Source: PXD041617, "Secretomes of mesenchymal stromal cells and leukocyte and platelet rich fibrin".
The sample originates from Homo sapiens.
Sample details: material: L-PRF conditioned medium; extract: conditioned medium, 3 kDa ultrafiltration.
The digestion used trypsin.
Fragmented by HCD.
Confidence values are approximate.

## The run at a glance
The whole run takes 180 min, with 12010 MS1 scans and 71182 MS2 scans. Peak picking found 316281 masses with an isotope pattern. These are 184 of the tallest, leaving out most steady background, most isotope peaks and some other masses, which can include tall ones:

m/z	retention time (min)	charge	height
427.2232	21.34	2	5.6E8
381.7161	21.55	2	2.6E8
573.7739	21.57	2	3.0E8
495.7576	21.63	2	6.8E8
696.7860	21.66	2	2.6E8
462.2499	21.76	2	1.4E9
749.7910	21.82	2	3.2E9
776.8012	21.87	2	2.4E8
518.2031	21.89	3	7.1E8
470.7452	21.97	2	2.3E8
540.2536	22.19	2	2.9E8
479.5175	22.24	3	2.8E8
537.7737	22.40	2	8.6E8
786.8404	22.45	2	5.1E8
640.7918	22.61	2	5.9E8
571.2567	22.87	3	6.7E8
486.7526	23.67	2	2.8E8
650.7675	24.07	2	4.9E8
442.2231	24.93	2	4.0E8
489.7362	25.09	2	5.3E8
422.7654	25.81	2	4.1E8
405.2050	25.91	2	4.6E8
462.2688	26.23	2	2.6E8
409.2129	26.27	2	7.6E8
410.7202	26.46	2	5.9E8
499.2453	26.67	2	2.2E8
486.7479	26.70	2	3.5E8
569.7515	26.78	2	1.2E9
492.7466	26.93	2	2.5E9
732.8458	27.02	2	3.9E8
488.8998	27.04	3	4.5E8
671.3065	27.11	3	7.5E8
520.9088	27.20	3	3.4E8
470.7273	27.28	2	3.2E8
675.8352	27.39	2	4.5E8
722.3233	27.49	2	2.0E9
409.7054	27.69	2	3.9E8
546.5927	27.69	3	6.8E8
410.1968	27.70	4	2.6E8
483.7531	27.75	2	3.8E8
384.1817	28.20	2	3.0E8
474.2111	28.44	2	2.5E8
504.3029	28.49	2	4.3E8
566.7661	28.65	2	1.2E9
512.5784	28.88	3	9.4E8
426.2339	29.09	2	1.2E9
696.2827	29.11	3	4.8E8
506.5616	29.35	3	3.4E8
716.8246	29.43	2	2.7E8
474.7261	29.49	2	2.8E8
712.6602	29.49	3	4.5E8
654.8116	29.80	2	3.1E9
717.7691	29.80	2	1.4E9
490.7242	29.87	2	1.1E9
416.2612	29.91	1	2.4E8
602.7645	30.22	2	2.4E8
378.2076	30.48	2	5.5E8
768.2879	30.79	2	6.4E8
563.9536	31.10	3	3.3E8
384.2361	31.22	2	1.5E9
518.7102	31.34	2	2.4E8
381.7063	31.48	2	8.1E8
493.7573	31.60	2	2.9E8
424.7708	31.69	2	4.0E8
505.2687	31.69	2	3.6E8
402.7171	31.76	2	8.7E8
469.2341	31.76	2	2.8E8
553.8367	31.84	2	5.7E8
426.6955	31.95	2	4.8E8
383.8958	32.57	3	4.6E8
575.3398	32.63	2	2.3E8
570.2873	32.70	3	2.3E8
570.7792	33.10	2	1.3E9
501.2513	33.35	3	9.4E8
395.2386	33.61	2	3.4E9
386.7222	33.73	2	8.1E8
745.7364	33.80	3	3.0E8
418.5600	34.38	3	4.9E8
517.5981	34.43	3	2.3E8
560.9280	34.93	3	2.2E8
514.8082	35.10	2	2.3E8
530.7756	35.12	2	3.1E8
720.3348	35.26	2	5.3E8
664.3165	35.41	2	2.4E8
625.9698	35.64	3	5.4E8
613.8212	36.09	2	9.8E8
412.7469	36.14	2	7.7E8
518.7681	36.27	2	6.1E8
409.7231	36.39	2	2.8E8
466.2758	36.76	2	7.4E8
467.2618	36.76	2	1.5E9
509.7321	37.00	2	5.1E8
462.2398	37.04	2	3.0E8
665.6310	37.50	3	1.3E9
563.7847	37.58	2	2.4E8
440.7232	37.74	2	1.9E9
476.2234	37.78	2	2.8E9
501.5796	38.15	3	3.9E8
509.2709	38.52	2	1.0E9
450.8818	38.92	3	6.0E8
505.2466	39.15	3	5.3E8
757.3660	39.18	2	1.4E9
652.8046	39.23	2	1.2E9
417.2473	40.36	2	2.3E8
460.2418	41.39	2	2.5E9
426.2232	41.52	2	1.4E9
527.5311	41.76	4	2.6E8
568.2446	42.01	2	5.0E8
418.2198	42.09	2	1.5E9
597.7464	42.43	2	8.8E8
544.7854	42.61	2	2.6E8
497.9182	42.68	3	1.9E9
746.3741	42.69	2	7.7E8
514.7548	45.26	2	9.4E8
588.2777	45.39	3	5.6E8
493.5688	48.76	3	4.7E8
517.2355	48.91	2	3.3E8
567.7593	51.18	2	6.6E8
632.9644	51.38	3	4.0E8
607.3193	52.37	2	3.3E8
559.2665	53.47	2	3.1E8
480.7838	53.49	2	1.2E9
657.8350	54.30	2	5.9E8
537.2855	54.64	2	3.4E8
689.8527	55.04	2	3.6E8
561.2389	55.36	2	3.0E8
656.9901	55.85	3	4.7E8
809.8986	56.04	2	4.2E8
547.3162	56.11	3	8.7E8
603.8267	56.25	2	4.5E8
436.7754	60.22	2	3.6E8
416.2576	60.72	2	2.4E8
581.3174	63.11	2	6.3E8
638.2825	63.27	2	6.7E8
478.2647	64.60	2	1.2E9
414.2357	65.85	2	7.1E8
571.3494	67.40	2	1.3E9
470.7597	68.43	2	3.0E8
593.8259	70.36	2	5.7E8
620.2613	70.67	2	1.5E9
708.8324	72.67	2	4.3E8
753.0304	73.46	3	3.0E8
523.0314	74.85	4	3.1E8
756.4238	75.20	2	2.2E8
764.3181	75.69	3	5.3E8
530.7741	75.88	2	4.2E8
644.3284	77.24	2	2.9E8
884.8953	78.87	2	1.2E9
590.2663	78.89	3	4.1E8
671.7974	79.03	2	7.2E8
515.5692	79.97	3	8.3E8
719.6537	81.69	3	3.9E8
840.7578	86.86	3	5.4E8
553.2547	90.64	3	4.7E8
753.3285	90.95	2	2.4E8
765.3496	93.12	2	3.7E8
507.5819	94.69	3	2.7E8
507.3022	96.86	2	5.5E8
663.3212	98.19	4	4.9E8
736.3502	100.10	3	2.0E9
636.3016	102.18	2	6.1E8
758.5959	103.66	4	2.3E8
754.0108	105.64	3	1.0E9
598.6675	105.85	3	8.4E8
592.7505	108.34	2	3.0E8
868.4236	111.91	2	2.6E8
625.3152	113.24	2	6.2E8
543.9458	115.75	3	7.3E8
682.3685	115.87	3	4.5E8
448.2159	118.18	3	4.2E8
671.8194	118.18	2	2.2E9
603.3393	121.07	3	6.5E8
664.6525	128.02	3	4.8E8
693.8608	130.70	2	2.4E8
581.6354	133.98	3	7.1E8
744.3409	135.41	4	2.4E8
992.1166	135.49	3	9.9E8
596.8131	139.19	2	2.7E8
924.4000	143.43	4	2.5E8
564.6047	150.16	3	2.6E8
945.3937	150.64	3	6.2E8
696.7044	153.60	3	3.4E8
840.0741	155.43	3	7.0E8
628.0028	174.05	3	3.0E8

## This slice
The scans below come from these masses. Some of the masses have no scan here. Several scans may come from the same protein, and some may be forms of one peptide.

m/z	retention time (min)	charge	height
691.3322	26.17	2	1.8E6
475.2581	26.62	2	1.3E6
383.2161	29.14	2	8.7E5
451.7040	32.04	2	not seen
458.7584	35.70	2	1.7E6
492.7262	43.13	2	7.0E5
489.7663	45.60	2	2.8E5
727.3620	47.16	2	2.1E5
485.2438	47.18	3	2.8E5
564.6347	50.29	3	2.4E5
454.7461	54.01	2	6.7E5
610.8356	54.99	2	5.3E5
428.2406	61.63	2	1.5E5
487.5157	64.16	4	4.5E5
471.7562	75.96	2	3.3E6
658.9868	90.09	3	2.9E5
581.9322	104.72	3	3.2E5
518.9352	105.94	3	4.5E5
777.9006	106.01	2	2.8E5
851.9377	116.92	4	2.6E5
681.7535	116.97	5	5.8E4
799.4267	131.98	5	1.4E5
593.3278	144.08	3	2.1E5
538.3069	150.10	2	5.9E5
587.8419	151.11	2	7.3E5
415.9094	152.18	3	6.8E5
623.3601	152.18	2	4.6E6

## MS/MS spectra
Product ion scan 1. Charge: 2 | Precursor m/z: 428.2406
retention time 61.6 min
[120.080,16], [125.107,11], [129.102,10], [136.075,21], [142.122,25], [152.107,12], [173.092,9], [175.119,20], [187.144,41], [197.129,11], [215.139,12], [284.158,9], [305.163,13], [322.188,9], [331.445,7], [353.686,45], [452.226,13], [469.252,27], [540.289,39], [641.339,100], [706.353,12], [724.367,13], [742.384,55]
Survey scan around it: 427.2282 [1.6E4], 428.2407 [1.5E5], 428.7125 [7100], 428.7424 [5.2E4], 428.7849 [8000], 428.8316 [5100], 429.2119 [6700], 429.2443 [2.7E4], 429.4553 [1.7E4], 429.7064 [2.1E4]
Annotated peaks:
y1+ +R	175.119
y2+ +F	322.188
y3+ +F	469.252
y4+ +A	540.289
y5+ +T	641.339
y6+ +T	742.384
b2+ +LT	215.139
y2-NH3+	305.163
y3-NH3+	452.226
y6-H2O+	724.367
b2-H2O+	197.129
a2+	187.144
int. TA	173.092
imm(F)	120.080
Peptide candidates:
1. LTTAFFR [very high]

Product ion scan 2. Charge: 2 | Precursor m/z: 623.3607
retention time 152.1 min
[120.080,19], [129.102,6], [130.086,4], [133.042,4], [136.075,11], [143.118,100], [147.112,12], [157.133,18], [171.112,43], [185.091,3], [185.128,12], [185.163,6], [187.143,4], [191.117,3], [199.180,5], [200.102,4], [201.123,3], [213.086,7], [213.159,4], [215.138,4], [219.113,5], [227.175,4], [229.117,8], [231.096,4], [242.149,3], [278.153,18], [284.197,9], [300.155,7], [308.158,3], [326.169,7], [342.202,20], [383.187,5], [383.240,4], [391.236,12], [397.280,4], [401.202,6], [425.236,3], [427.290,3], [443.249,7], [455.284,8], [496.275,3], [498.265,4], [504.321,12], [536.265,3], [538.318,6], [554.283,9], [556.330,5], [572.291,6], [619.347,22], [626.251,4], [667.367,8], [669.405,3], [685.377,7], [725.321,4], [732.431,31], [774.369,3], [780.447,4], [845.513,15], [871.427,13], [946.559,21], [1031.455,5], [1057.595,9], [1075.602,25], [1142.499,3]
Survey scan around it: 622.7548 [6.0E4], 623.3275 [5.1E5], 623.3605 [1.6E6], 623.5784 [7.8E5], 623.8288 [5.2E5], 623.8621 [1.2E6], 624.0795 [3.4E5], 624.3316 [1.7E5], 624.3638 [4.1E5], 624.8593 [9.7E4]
Annotated peaks:
y1+ +K	147.112
y2+ +M	278.153
y3+ +I	391.236
y4+ +L	504.321
y5+ +D	619.347
y6+ +L	732.431
y7+ +L	845.513
y8+ +T	946.559
y9+ +E	1075.602
b2+ +AV	171.112
b3+ +E	300.155
b4+ +T	401.202
y1-H2O+	129.102
y1-NH3+	130.086
y9-H2O+	1057.595
b5-H2O+	496.275
a2+	143.118
int. TL-CO	187.143
int. LL-CO	199.180
int. VE-CO	201.123
int. ET-H2O	213.086
int. TL	215.138
int. LL	227.175
int. VE	229.117
int. ET	231.096
int. LLD	342.202
int. VETL	443.249
int. LLDL	455.284
Peptide candidates:
1. AVETLLDLIMK [very high]

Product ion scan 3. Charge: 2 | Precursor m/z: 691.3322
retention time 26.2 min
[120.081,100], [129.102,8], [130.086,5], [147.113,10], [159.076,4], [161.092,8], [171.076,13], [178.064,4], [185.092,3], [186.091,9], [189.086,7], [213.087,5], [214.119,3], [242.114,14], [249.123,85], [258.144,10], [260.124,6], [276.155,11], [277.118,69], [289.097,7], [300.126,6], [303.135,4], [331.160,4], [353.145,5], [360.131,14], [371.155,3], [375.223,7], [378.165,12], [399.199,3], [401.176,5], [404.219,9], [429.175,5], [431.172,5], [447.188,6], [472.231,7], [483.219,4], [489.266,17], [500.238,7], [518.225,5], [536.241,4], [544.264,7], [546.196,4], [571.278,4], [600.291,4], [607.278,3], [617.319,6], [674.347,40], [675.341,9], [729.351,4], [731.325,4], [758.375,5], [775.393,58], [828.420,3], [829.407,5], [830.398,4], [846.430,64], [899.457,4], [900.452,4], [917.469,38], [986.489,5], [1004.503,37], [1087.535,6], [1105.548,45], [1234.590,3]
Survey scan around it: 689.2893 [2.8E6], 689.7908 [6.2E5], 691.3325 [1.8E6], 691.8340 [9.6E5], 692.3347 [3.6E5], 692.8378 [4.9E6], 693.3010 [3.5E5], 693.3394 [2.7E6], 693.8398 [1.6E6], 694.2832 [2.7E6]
Annotated peaks:
y1+ +K	147.113
y2+ +E	276.155
y3+ +V	375.223
y4+ +N	489.266
y5+ +Q	617.319
y6+ +G	674.347
y7+ +T	775.393
y8+ +A	846.430
y9+ +A	917.469
y10+ +S	1004.503
y11+ +T	1105.548
y12+ +E	1234.590
b2+ +FE	277.118
b3+ +T	378.165
y1-H2O+	129.102
y1-NH3+	130.086
y2-H2O+	258.144
y8-H2O+	828.420
y8-NH3+	829.407
y9-H2O+	899.457
y10-H2O+	986.489
y11-H2O+	1087.535
b4-H2O+	447.188
b5-H2O+	518.225
a2+	249.123
int. SA	159.076
int. TS-CO	161.092
int. TS-H2O	171.076
int. TS	189.086
int. NV	214.119
int. TSA-H2O	242.114
int. TSA	260.124
int. TSAA	331.160
int. GQNV	399.199
int. TGQN	401.176
imm(F)	120.081
y9-H2O+ 13C	900.452
Peptide candidates:
1. FETSAATGQNVEK [very high]

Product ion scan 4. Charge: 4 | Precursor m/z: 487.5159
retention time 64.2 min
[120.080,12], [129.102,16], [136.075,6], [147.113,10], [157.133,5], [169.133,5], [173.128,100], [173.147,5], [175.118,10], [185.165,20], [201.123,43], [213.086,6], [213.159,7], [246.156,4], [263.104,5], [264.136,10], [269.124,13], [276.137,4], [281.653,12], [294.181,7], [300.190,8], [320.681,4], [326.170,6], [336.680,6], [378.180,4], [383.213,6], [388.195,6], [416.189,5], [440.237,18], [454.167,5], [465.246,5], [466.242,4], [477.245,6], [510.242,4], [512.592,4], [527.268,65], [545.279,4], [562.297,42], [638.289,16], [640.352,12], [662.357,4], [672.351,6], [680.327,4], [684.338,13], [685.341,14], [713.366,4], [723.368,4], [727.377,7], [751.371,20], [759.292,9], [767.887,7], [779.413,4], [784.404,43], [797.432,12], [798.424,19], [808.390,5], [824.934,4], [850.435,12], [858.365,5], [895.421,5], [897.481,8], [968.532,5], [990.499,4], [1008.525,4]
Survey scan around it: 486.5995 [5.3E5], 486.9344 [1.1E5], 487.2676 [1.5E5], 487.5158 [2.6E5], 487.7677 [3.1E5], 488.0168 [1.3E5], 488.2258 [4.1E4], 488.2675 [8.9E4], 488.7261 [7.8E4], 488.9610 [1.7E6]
Annotated peaks:
y1+ +R	175.118
y2+ +A	246.156
y3+ +H	383.213
y4+ +G	440.237
y5+ +S	527.268
y5++	264.136
y6+ +I	640.352
y6++	320.681
y7+ +S	727.377
y8+ +G	784.404
y9+ +I	897.481
y10+ +A	968.532
y16++	767.887
b2+ +SL	201.123
b3+ +V	300.190
b8+	779.413
y5-NH3+	510.242
a2+	173.128
int. LV-CO	185.165
int. LV	213.159
Peptide candidates:
1. SLVLGGDHSLAIGSISGHAR [very high]

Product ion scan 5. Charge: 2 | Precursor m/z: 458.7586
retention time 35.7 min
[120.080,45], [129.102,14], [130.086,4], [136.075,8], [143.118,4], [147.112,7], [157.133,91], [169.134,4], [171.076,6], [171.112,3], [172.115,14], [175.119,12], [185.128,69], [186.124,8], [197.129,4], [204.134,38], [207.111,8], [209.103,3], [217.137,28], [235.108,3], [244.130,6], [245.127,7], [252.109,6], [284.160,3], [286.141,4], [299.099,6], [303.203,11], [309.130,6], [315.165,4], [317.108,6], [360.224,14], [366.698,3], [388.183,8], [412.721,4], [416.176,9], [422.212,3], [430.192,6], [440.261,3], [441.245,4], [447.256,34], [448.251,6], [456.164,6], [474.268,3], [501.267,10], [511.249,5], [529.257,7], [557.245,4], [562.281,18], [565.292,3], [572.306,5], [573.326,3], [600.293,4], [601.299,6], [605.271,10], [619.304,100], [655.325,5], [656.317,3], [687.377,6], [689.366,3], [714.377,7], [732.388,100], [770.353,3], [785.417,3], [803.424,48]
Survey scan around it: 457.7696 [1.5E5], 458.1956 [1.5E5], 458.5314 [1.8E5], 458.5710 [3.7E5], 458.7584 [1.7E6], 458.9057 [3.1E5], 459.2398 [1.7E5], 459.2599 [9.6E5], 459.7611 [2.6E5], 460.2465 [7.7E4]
Annotated peaks:
y1+ +K	147.112
y2+ +G	204.134
y3+ +V	303.203
y4+ +G	360.224
y5+ +S	447.256
y6+ +D	562.281
y7+ +G	619.304
y8+ +L	732.388
y8++	366.698
y9+ +A	803.424
b2+ +LA	185.128
y1-H2O+	129.102
y1-NH3+	130.086
y2-H2O+	186.124
y7-H2O+	601.299
y8-H2O+	714.377
y9-H2O+	785.417
a2+	157.133
int. LG-CO	143.118
int. LG	171.112
int. SGV	244.130
int. LGD	286.141
int. GDSG	317.108
Peptide candidates:
1. LALGDSGVGK [very high]

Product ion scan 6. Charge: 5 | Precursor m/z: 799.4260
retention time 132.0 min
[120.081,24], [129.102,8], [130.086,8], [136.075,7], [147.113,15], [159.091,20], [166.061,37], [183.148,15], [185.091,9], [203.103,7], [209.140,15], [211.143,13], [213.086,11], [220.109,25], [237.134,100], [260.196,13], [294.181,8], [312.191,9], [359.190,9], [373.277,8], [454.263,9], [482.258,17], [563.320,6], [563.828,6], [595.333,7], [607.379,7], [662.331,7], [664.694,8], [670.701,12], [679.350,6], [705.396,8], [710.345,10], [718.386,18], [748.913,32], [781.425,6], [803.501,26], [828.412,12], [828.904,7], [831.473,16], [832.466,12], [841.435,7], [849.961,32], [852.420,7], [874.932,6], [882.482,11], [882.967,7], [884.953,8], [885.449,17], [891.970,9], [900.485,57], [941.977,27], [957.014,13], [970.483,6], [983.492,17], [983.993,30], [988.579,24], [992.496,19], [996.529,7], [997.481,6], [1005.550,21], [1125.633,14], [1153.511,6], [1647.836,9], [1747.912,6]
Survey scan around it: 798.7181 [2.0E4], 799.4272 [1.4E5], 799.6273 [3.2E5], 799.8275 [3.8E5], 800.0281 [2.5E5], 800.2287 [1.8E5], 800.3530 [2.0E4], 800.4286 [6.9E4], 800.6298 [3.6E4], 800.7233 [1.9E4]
Annotated peaks:
y1+ +K	147.113
y2+ +L	260.196
y3+ +L	373.277
y5+ +SF	607.379
y7+ +PV	803.501
y9+ +GQ	988.579
y10+ +H	1125.633
y10++	563.320
y13++ +GNL	705.396
y14++ +S	748.913
y16++ +TT	849.961
y17++ +T	900.485
y19++ +PL	1005.550
y19+++	670.701
b2+ +VH	237.134
b7+	718.386
b8+ +I	831.473
b15++	828.412
b16++ +I	884.953
b17++ +N	941.977
b18++ +T	992.496
y1-H2O+	129.102
y1-NH3+	130.086
y17-NH3++	891.970
b18-H2O++	983.492
b18-NH3++	983.993
a2+	209.140
int. PL-CO	183.148
int. PD-CO	185.091
int. TT	203.103
int. PL	211.143
int. PD	213.086
int. TPL-H2O	294.181
int. TPL	312.191
int. PDLGV	482.258
imm(F)	120.081
imm(W)	159.091
b16++ 13C	885.449
Peptide candidates:
1. VHPDLGVIWVDAHTDINTPLTTTSGNLHGQPVSFLLK [very high]

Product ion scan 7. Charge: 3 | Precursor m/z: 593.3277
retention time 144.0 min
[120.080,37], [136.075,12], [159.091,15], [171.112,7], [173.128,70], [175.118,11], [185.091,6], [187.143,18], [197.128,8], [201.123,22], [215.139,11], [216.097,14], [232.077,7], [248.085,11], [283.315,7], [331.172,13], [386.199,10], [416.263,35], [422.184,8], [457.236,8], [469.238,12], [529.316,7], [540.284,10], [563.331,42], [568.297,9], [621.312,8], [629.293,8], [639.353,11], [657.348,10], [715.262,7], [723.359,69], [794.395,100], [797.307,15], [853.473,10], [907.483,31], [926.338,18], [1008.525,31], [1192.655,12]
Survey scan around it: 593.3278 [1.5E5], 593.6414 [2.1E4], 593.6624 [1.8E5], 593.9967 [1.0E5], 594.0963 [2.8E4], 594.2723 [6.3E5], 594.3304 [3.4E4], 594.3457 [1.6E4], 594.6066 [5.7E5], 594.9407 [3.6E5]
Annotated peaks:
y1+ +R	175.118
y4+ +GLA	416.263
y5+ +F	563.331
y6+ +C(+57.02)	723.359
y7+ +A	794.395
y8+ +L	907.483
y9+ +T	1008.525
y11+ +AI	1192.655
b2+ +TV	201.123
b7+	657.348
b5-H2O+	469.238
b7-H2O+	639.353
b9-H2O+	853.473
a2+	173.128
int. AV	171.112
int. IT-CO	187.143
int. IT-H2O	197.128
int. IT	215.139
int. NT	216.097
int. VNTA	386.199
imm(F)	120.080
Peptide candidates:
1. TVNTAVAITLAC(+57.02)FGLAR [very high]

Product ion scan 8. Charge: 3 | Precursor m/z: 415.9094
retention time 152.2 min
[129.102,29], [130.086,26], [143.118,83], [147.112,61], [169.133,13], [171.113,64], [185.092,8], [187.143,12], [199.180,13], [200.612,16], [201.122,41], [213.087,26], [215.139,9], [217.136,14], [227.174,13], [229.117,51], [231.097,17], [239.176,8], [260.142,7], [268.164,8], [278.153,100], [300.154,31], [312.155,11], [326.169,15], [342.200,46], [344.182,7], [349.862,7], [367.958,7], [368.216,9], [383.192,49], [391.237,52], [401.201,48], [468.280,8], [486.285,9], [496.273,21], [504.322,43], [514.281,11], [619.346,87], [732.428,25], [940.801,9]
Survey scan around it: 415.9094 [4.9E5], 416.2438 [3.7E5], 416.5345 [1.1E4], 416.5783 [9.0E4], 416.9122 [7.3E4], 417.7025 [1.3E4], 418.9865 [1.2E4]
The same neutral mass as scan 2, in a different charge state and at about the same time. Shared peaks include that scan's b3+, b4+, y1+, y2+, y3+, y4+, y5+ and y6+.
Annotated peaks:
y1+ +K	147.112
y2+ +M	278.153
y3+ +I	391.237
y4+ +L	504.322
y5+ +D	619.346
y6+ +L	732.428
b2+ +AV	171.113
b3+ +E	300.154
b4+ +T	401.201
b5+ +L	514.281
y1-H2O+	129.102
y1-NH3+	130.086
y2-H2O+	260.142
b4-H2O+	383.192
b5-H2O+	496.273
a2+	143.118
int. TL-CO	187.143
int. LL-CO	199.180
int. VE-CO	201.122
int. ET-H2O	213.087
int. TL	215.139
int. LL	227.174
int. VE	229.117
int. ET	231.097
int. ETL-H2O	326.169
int. LLD	342.200
int. ETL	344.182
Peptide candidates:
1. AVETLLDLIMK [very high]

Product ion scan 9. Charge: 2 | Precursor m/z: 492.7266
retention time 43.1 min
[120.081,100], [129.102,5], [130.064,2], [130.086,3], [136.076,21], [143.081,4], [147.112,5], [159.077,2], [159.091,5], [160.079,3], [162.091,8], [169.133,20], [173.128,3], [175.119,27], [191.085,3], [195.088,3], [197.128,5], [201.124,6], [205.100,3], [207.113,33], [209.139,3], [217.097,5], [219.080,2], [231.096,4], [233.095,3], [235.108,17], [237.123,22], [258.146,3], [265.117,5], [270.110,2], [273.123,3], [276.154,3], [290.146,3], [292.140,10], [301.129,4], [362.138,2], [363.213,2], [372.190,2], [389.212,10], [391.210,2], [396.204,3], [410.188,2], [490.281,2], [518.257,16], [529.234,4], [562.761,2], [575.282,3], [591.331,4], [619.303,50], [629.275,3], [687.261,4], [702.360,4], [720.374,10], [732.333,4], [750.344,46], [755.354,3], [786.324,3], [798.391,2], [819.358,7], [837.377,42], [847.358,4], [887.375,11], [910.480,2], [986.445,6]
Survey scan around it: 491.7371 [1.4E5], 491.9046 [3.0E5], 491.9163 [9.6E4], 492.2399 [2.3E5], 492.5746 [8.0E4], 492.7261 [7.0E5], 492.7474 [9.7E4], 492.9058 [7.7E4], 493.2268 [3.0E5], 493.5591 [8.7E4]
Annotated peaks:
y1+ +R	175.119
y2+ +D	290.146
y3+ +V	389.212
y4+ +E	518.257
y5+ +T	619.303
y6+ +M	750.344
y7+ +S	837.377
b2+ +FS	235.108
y3-NH3+	372.190
y6-H2O+	732.333
y7-H2O+	819.358
y7-H2O++	410.188
b2-H2O+	217.097
a2+	207.113
int. SM-CO	191.085
int. MT-CO	205.100
int. SM	219.080
int. TE	231.096
int. MT	233.095
int. MTE	362.138
imm(F)	120.081
Peptide candidates:
1. FSMTEVDR [very high]

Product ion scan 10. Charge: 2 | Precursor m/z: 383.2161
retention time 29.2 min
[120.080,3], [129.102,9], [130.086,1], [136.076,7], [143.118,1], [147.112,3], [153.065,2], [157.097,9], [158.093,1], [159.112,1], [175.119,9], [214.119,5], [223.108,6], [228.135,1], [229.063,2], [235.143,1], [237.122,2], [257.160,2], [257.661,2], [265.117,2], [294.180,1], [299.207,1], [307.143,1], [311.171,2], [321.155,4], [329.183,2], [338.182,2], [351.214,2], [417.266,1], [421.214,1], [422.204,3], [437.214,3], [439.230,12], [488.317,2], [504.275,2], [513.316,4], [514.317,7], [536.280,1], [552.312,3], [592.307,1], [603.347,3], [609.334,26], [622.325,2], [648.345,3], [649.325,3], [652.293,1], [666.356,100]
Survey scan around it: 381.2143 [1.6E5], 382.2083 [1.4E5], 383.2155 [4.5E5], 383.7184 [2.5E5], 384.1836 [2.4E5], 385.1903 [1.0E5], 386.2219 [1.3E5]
Annotated peaks:
y1+ +R	175.119
y2+ +Y	338.182
y3+ +T	439.230
y4+ +L	552.312
y5+ +G	609.334
y6+ +G	666.356
b2+ +VG	157.097
b3+ +G	214.119
y1-NH3+	158.093
y2-NH3+	321.155
y3-NH3+	422.204
y5-NH3+	592.307
y6-H2O+	648.345
y6-NH3+	649.325
a2+	129.102
int. GGL	228.135
int. TY-CO	237.122
int. TY	265.117
int. GGLT	329.183
imm(Y)	136.076
Peptide candidates:
1. VGGLTYR [very high]

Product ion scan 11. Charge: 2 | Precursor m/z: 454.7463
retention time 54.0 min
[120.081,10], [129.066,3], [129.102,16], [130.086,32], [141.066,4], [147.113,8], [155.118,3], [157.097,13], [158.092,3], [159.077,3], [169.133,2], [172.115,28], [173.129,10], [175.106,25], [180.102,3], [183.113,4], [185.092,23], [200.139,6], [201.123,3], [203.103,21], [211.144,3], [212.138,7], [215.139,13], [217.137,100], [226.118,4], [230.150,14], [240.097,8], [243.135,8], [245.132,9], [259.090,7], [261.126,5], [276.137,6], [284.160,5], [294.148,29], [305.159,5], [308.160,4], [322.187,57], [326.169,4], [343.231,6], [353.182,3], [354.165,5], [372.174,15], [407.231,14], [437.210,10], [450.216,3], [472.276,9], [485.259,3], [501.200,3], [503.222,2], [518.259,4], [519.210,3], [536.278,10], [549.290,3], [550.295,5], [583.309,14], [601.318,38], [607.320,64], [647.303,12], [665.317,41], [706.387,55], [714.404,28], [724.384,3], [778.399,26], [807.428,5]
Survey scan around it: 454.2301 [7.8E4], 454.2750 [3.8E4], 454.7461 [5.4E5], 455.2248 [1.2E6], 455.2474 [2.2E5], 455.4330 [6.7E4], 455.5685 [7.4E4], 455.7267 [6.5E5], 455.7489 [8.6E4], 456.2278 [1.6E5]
Annotated peaks:
y2+ +FR	322.187
y3+ +D	437.210
y4+ +I	550.295
y5+ +G	607.320
y6+ +V	706.387
y7+ +T	807.428
b2+ +TT	203.103
b5+ +VGI	472.276
y1-NH3+	158.092
y2-NH3+	305.159
b2-H2O+	185.092
b3-H2O+	284.160
a2+	175.106
imm(F)	120.081
Peptide candidates:
1. TTVGIDFR [very high]

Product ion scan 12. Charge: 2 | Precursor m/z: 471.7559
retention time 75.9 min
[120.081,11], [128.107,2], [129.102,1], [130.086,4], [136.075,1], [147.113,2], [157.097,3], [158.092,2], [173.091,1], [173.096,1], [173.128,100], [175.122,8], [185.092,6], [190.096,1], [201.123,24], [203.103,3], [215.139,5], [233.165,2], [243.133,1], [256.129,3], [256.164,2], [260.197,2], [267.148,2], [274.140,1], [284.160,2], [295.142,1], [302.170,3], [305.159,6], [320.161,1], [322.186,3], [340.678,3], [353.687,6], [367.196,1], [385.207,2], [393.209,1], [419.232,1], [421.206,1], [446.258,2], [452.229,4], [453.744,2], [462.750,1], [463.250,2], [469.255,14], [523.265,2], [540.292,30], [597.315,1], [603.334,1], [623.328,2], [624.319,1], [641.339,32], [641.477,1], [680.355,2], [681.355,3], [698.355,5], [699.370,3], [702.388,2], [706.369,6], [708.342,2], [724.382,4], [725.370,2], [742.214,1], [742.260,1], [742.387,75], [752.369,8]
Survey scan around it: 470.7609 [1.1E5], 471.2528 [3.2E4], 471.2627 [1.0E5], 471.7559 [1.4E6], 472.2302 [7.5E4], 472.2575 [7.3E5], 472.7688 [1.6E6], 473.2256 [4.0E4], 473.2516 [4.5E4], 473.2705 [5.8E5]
Relative to scan 1, this peptide measures about 87.03 Da heavier. The peaks in common include that scan's y2+, y3+, y4+, y5+ and y6+. Moved by the same mass: scan 1's b2+ to 302.170 (b3+ here).
Annotated peaks:
y2+ +FR	322.186
y3+ +F	469.255
y4+ +A	540.292
y5+ +T	641.339
y6+ +T	742.387
b2+ +SL	201.123
b3+ +T	302.170
y1-NH3+	158.092
y2-NH3+	305.159
y3-NH3+	452.229
y4-NH3+	523.265
y5-H2O+	623.328
y5-NH3+	624.319
y6-H2O+	724.382
y7-H2O++	419.232
b3-H2O+	284.160
b4-H2O+	385.207
a2+	173.128
prec-H2O++	462.750
int. TA	173.091
int. TT-H2O	185.092
int. TT	203.103
int. LT	215.139
int. TTA-H2O	256.129
int. FF-CO	267.148
int. TTA	274.140
int. FF	295.142
int. TAF	320.161
int. TTAF	421.206
imm(F)	120.081
prec-H2O++ 13C	463.250
Peptide candidates:
1. SLTTAFFR [very high]

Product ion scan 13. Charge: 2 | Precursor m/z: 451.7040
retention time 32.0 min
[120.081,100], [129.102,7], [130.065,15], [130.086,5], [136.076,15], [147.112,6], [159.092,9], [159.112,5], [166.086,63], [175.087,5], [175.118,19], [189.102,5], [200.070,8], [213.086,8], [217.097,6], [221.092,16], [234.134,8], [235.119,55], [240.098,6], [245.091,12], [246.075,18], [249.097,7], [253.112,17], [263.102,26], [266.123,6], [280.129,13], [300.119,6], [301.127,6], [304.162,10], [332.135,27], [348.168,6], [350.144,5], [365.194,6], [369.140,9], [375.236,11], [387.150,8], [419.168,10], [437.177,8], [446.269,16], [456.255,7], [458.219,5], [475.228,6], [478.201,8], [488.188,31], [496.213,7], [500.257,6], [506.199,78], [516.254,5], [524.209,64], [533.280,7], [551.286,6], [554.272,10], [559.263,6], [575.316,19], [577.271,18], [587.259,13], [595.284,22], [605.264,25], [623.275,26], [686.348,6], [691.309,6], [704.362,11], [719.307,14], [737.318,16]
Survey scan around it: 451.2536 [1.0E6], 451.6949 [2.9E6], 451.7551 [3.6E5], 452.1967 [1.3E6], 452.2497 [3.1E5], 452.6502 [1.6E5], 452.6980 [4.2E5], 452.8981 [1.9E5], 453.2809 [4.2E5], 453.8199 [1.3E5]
Annotated peaks:
y1+ +F	166.086
y2+ +N	280.129
b2+ +HP	235.119
b3+ +D	350.144
b4+ +S	437.177
b5+ +S	524.209
b6+ +V	623.275
b7+ +N	737.318
y2-NH3+	263.102
b3-H2O+	332.135
b4-H2O+	419.168
b5-H2O+	506.199
b6-H2O+	605.264
b7-H2O+	719.307
a5+	496.213
a6+	595.284
int. PD	213.086
int. PDS	300.119
int. PDSS	387.150
imm(F)	120.081
Peptide candidates:
1. HPDSSVNF [very high]

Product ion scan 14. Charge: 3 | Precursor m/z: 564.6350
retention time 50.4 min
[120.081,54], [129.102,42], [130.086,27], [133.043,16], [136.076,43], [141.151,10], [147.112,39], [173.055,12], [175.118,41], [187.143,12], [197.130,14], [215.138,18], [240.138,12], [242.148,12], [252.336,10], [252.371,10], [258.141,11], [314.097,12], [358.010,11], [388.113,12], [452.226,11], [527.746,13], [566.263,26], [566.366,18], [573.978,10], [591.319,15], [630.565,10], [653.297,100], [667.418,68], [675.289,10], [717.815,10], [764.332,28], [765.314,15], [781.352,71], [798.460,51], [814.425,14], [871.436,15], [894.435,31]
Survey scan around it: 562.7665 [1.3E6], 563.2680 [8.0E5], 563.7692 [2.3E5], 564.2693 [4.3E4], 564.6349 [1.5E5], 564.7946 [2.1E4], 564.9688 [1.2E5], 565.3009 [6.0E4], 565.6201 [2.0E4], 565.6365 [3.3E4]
Annotated peaks:
y1+ +R	175.118
y3+ +YN	452.226
y4+ +N	566.263
y5+ +S	653.297
y6+ +Q	781.352
y7+ +I	894.435
b5+	566.366
b6+ +T	667.418
b7+ +M	798.460
y6-NH3+	764.332
int. IQ	242.148
imm(Y)	136.076
Peptide candidates:
1. KPLLNTMIQSNYNR [very high]

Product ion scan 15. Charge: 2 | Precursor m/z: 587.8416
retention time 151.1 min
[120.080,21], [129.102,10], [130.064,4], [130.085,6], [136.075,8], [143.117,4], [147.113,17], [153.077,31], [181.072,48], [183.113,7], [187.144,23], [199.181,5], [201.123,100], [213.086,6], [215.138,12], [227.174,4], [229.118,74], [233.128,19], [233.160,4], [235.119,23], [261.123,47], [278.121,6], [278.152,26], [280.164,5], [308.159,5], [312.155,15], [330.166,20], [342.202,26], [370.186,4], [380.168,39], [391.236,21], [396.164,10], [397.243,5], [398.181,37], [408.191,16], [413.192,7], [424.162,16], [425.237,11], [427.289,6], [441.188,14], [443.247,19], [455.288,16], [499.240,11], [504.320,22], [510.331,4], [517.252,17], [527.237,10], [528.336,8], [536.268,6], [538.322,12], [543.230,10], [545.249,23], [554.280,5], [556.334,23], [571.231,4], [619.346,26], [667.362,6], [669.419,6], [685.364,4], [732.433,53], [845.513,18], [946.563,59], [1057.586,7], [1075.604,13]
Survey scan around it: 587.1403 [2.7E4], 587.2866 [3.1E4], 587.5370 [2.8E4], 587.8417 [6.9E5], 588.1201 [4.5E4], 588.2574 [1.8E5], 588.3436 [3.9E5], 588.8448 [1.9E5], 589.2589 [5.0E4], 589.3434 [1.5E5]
Against scan 8, the neutral mass is about 71.04 Da lighter. Shared peaks include that scan's y1+, y2+, y3+, y4+, y5+ and y6+. Shifted by that mass: scan 8's b3+ to 229.118 (b2+ here), b4+ to 330.166 (b3+ here), b5+ to 443.247 (b4+ here).
Annotated peaks:
y1+ +K	147.113
y2+ +M	278.152
y3+ +I	391.236
y4+ +L	504.320
y5+ +D	619.346
y6+ +L	732.433
y7+ +L	845.513
y8+ +T	946.563
y9+ +E	1075.604
b2+ +VE	229.118
b3+ +T	330.166
b4+ +L	443.247
b5+ +L	556.334
y1-H2O+	129.102
y1-NH3+	130.085
y2-NH3+	261.123
y9-H2O+	1057.586
b3-H2O+	312.155
b4-H2O+	425.237
b5-H2O+	538.322
a2+	201.123
a5+	528.336
int. TL-CO	187.144
int. LL-CO	199.181
int. TL	215.138
int. LL	227.174
int. LLD	342.202
int. LLDL	455.288
Peptide candidates:
1. VETLLDLIMK [very high]

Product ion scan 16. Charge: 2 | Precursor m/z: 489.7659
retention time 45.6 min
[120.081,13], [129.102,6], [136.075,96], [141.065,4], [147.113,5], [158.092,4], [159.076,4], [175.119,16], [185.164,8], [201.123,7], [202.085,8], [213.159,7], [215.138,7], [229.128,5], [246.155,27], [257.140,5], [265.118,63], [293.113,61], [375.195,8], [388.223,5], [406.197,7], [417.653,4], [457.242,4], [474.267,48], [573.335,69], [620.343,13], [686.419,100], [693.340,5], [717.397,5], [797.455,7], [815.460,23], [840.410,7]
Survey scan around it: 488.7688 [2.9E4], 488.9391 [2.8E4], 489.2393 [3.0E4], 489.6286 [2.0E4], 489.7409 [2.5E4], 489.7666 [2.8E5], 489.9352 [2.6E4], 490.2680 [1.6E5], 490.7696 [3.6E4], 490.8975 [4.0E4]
Annotated peaks:
y1+ +R	175.119
y2+ +A	246.155
y3+ +E	375.195
y4+ +V	474.267
y5+ +V	573.335
y6+ +I	686.419
y7+ +E	815.460
b2+ +YE	293.113
b3+ +I	406.197
y1-NH3+	158.092
y2-NH3+	229.128
y4-NH3+	457.242
y7-H2O+	797.455
a2+	265.118
int. IV-CO	185.164
int. IV	213.159
imm(Y)	136.075
Peptide candidates:
1. YEIVVEAR [very high]

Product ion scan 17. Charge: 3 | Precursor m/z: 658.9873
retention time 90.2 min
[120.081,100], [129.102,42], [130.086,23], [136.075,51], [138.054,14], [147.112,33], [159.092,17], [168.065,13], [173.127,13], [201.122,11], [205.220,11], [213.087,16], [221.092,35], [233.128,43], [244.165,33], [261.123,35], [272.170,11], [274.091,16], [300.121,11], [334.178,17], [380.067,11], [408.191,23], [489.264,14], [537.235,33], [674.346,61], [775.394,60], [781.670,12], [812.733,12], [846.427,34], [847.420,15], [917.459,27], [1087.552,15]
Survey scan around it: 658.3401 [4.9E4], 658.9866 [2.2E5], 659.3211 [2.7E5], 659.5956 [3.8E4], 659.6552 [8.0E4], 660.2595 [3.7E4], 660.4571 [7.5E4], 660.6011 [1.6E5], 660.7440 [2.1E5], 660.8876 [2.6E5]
Against scan 3, the neutral mass is about 593.29 Da heavier. The peaks in common include scan 3's y1+, y4+, y6+, y7+, y8+ and y9+.
Annotated peaks:
y1+ +K	147.112
y4+ +NVE	489.264
y6+ +GQ	674.346
y7+ +T	775.394
y8+ +A	846.427
y9+ +A	917.459
b2+ +YG	221.092
b3+ +I	334.178
y1-H2O+	129.102
y1-NH3+	130.086
int. PY-CO	233.128
int. PY	261.123
int. PYF	408.191
int. PYFE	537.235
imm(F)	120.081
imm(Y)	136.075
Peptide candidates:
1. YGIPYFETSAATGQNVEK [high]

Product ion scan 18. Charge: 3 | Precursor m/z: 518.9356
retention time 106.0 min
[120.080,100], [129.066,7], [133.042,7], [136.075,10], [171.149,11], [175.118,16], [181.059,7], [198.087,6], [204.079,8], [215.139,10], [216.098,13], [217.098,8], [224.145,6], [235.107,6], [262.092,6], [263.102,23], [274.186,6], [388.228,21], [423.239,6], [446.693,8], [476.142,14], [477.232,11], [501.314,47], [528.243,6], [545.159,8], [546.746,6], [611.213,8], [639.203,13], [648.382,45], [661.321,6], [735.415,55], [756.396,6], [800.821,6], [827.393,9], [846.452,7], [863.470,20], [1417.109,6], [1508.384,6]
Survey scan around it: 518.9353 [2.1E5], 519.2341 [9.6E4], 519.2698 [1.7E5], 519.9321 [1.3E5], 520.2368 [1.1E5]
Annotated peaks:
y1+ +R	175.118
y2+ +V	274.186
y3+ +N	388.228
y4+ +L	501.314
y5+ +F	648.382
y6+ +S	735.415
y7+ +Q	863.470
b2+ +FD	263.102
b4+ +LT	477.232
y7-NH3+	846.452
a2+	235.107
int. SQ-H2O	198.087
int. LT	215.139
int. SQ	216.098
imm(F)	120.080
Peptide candidates:
1. FDLTSQQSFLNVR [very high]

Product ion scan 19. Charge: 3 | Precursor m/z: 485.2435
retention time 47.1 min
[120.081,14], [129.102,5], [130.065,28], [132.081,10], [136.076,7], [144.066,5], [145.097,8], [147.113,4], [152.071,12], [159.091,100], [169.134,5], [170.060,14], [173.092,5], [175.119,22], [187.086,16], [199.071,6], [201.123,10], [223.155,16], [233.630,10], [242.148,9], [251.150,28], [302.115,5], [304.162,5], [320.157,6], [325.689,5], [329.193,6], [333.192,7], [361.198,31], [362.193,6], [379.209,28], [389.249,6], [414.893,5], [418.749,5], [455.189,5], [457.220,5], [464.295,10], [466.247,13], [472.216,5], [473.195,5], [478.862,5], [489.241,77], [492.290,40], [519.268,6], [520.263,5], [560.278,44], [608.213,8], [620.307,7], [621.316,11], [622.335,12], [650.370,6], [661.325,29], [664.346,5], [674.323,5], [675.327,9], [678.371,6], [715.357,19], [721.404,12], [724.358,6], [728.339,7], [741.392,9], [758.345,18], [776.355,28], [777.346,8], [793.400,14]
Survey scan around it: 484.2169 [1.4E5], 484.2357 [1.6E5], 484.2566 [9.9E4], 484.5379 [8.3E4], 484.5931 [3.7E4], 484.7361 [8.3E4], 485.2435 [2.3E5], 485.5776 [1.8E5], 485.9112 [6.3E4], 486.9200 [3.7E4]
Annotated peaks:
y1+ +R	175.119
y2+ +E	304.162
y4+ +GQ	489.241
y5+ +A	560.278
y6+ +T	661.325
y7+ +D	776.355
b2+ +HL	251.150
b3+ +Q	379.209
b4+ +L	492.290
b5+ +W	678.371
b6+ +D	793.400
y4-NH3+	472.216
y7-H2O+	758.345
b3-H2O+	361.198
a2+	223.155
a4+	464.295
int. TA-CO	145.097
int. TA	173.092
int. LQ	242.148
int. WD	302.115
imm(W)	159.091
Peptide candidates:
1. HLQLWDTAGQER [very high]

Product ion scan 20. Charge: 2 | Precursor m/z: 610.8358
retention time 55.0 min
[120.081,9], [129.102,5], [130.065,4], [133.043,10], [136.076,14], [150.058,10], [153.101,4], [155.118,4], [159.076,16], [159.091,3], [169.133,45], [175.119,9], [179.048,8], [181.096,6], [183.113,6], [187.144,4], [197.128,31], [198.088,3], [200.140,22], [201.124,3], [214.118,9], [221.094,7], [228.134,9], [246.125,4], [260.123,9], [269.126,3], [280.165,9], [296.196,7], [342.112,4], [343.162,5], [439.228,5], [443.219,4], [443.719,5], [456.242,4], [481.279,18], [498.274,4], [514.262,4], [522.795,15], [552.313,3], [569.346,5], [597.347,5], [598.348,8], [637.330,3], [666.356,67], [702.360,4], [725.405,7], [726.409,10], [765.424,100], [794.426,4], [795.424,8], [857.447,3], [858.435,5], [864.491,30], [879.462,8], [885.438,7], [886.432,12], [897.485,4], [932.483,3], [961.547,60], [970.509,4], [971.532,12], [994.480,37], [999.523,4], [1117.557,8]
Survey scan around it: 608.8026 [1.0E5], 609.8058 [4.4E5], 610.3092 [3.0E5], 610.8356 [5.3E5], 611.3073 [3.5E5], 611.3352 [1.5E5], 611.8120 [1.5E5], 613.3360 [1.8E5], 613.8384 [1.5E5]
Relative to scan 10, the neutral mass is about 455.24 Da heavier. Shared peaks include that scan's y1+, y3+, y4+ and y6+.
Annotated peaks:
y1+ +R	175.119
y3+ +TY	439.228
y4+ +L	552.313
y6+ +GG	666.356
y7+ +V	765.424
y8+ +V	864.491
y9+ +P	961.547
y9++	481.279
b2+ +TG	159.076
b3+ +T	260.123
b5+ +PV	456.242
y10-H2O++	522.795
int. PV-CO	169.133
int. PV	197.128
int. VGG	214.118
int. GGL	228.134
int. PVV	296.196
imm(Y)	136.076
Peptide candidates:
1. TGTPVVGGLTYR [very high]

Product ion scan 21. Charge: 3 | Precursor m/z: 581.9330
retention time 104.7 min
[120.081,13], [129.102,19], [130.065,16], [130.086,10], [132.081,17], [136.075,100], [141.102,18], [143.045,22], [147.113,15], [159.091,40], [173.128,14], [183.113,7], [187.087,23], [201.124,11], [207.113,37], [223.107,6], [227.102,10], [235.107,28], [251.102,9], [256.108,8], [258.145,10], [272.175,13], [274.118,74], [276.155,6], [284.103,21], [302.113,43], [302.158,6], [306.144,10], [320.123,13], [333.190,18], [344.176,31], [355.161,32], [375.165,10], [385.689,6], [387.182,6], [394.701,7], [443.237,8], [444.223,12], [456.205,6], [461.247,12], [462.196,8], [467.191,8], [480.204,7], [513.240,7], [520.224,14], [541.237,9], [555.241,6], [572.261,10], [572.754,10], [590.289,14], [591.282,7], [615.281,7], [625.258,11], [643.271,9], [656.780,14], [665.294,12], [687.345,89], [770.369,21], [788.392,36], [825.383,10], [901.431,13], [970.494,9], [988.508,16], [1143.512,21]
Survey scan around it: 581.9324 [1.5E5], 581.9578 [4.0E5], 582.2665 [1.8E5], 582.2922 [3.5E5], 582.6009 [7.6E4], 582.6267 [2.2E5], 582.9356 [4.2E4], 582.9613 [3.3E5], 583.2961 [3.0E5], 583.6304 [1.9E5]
Annotated peaks:
y1+ +K	147.113
y2+ +E	276.155
y4+ +DE	520.224
y6+ +HI	770.369
y6++	385.689
y9+ +NQM	1143.512
y9++	572.261
y10++ +W	665.294
b2+ +DW	302.113
y1-H2O+	129.102
y1-NH3+	130.086
y2-H2O+	258.145
y3-H2O+	387.182
y10-NH3++	656.780
b2-H2O+	284.103
a2+	274.118
imm(W)	159.091
Peptide candidates:
1. DWIWNQMHIDEEK [very high]
Likely also present: YAASSYLSLTPEQWK [z=3] - b2+ 235.107, b3+ 306.144, y2+ 333.190, y3+ 461.247, y4+ 590.289, b6+ 643.271, y5+ 687.345, y6+ 788.392, y8+ 988.508

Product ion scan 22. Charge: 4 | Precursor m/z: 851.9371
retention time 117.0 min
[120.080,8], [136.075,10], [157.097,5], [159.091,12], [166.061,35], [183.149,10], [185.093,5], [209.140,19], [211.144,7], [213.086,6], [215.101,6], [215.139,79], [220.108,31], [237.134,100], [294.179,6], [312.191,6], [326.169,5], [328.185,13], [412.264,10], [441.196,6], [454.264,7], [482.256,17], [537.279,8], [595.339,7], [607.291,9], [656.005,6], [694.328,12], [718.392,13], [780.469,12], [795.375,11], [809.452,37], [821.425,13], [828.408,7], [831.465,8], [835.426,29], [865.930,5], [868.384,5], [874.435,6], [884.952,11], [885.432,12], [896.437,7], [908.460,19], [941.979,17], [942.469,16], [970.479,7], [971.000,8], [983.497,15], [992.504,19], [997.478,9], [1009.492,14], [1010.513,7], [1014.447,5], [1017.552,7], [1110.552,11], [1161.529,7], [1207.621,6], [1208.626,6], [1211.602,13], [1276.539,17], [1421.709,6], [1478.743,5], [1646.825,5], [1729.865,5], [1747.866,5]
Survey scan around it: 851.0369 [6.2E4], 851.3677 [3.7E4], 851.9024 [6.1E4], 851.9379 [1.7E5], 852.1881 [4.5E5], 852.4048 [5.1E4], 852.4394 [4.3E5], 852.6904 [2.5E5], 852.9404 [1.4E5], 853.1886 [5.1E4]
Compared with scan 6, this peptide measures about 588.37 Da lighter. Recurring here: that scan's b2+, b7+, b8+, b15++, b16++, b17++ and b18++.
Annotated peaks:
y2+ +PV	215.139
y5+ +HGQ	537.279
y8+ +GNL	821.425
y9+ +S	908.460
y10+ +T	1009.492
y11+ +T	1110.552
y12+ +T	1211.602
y19++	983.497
y25+++	896.437
y28++ +LGV	1478.743
b2+ +VH	237.134
b7+	718.392
b8+ +I	831.465
b9+ +W	1017.552
b15++	828.408
b16++ +I	884.952
b17++ +N	941.979
b18++ +T	992.504
y3-NH3+	326.169
b13-H2O+	1421.709
a2+	209.140
int. GV	157.097
int. PL-CO	183.149
int. PD-CO	185.093
int. PL	211.144
int. PD	213.086
int. VD	215.101
int. TPL-H2O	294.179
int. TPL	312.191
imm(W)	159.091
Peptide candidates:
1. VHPDLGVIWVDAHTDINTPLTTTSGNLHGQPV [very high]

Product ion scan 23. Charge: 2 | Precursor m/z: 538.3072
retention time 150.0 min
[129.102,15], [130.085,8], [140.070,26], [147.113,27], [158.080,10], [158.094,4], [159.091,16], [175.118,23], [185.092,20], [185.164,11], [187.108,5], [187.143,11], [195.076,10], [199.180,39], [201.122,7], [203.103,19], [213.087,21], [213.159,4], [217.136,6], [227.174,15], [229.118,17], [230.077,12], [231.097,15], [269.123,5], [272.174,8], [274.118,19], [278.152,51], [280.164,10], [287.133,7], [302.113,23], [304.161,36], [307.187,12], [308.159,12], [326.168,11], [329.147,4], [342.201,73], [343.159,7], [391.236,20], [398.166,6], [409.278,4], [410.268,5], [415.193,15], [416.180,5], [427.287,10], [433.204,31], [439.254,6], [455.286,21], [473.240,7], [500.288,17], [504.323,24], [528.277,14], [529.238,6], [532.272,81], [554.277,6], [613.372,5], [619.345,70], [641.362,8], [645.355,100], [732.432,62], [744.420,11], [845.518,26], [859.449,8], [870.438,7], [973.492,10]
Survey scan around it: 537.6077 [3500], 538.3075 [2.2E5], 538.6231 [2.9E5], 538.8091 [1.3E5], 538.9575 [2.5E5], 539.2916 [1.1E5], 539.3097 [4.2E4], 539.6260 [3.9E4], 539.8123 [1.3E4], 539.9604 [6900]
Compared with scan 15, the neutral mass is about 99.07 Da lighter. Shared peaks include scan 15's y1+, y2+, y3+, y4+, y5+, y6+ and y7+. Shifted by that mass: scan 15's b3+ to 231.097 (b2+ here).
Annotated peaks:
y1+ +K	147.113
y2+ +M	278.152
y3+ +I	391.236
y4+ +L	504.323
y5+ +D	619.345
y6+ +L	732.432
y7+ +L	845.518
b2+ +ET	231.097
y1-H2O+	129.102
y1-NH3+	130.085
b2-H2O+	213.087
b3-H2O+	326.168
b4-H2O+	439.254
b5-H2O+	554.277
a2+	203.103
int. LLD	342.201
int. LLDL	455.286
int. DLIM	473.240
Peptide candidates:
1. ETLLDLIMK [very high]

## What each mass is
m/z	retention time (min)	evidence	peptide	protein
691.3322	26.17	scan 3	FETSAATGQNVEK	RAB27B
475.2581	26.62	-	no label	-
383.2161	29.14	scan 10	VGGLTYR	ARG1 (or a close relative)
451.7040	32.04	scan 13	HPDSSVNF	HMGB2
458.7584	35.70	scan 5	LALGDSGVGK	RAB27B (or a close relative)
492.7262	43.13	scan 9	FSMTEVDR	ARG1
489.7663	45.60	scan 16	YEIVVEAR	CDH5
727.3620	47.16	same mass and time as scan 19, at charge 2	HLQLWDTAGQER	RAB27B (or a close relative)
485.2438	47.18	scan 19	HLQLWDTAGQER	RAB27B (or a close relative)
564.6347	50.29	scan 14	KPLLNTMIQSNYNR	TCN1
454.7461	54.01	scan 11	TTVGIDFR	RAB27B (or a close relative)
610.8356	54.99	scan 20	TGTPVVGGLTYR	ARG1 (or a close relative)
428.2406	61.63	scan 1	LTTAFFR	RAB27B (or a close relative)
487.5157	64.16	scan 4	SLVLGGDHSLAIGSISGHAR	ARG1
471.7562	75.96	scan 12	SLTTAFFR	RAB27B (or a close relative)
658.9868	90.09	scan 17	YGIPYFETSAATGQNVEK	RAB27B
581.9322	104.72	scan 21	DWIWNQMHIDEEK	CDH5
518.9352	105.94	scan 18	FDLTSQQSFLNVR	RAB27B
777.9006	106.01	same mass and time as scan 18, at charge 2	FDLTSQQSFLNVR	RAB27B
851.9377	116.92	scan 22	VHPDLGVIWVDAHTDINTPLTTTSGNLHGQPV	ARG1
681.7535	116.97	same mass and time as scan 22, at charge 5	VHPDLGVIWVDAHTDINTPLTTTSGNLHGQPV	ARG1
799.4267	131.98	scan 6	VHPDLGVIWVDAHTDINTPLTTTSGNLHGQPVSFLLK	ARG1
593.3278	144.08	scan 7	TVNTAVAITLAC(+57.02)FGLAR	ARG1
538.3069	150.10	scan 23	ETLLDLIMK	RAB27B
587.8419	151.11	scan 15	VETLLDLIMK	RAB27B
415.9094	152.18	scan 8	AVETLLDLIMK	RAB27B
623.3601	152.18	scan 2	AVETLLDLIMK	RAB27B

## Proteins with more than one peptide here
- Scans 1, 2, 3, 5, 8, 11, 12, 15, 17, 18, 19 and 23: 11 peptides of Ras-related protein Rab-27B (RAB27B, O00194). These scans cover residues 13-22, 40-47, 69-80, 83-90, 99-111 and 155-183 of its 218 residues. 5 of the peptides could also come from a close relative.
- Scans 4, 6, 7, 9, 10, 20 and 22: 7 peptides of Arginase-1 (ARG1, P05089). These scans cover residues 94-150, 198-205, 244-255 and 292-308 of its 322 residues. 2 of the peptides could also come from a close relative.
- Scans 16 and 21: 2 peptides of Cadherin-5 (CDH5, P33151). These scans cover residues 48-60 and 223-230 of its 784 residues.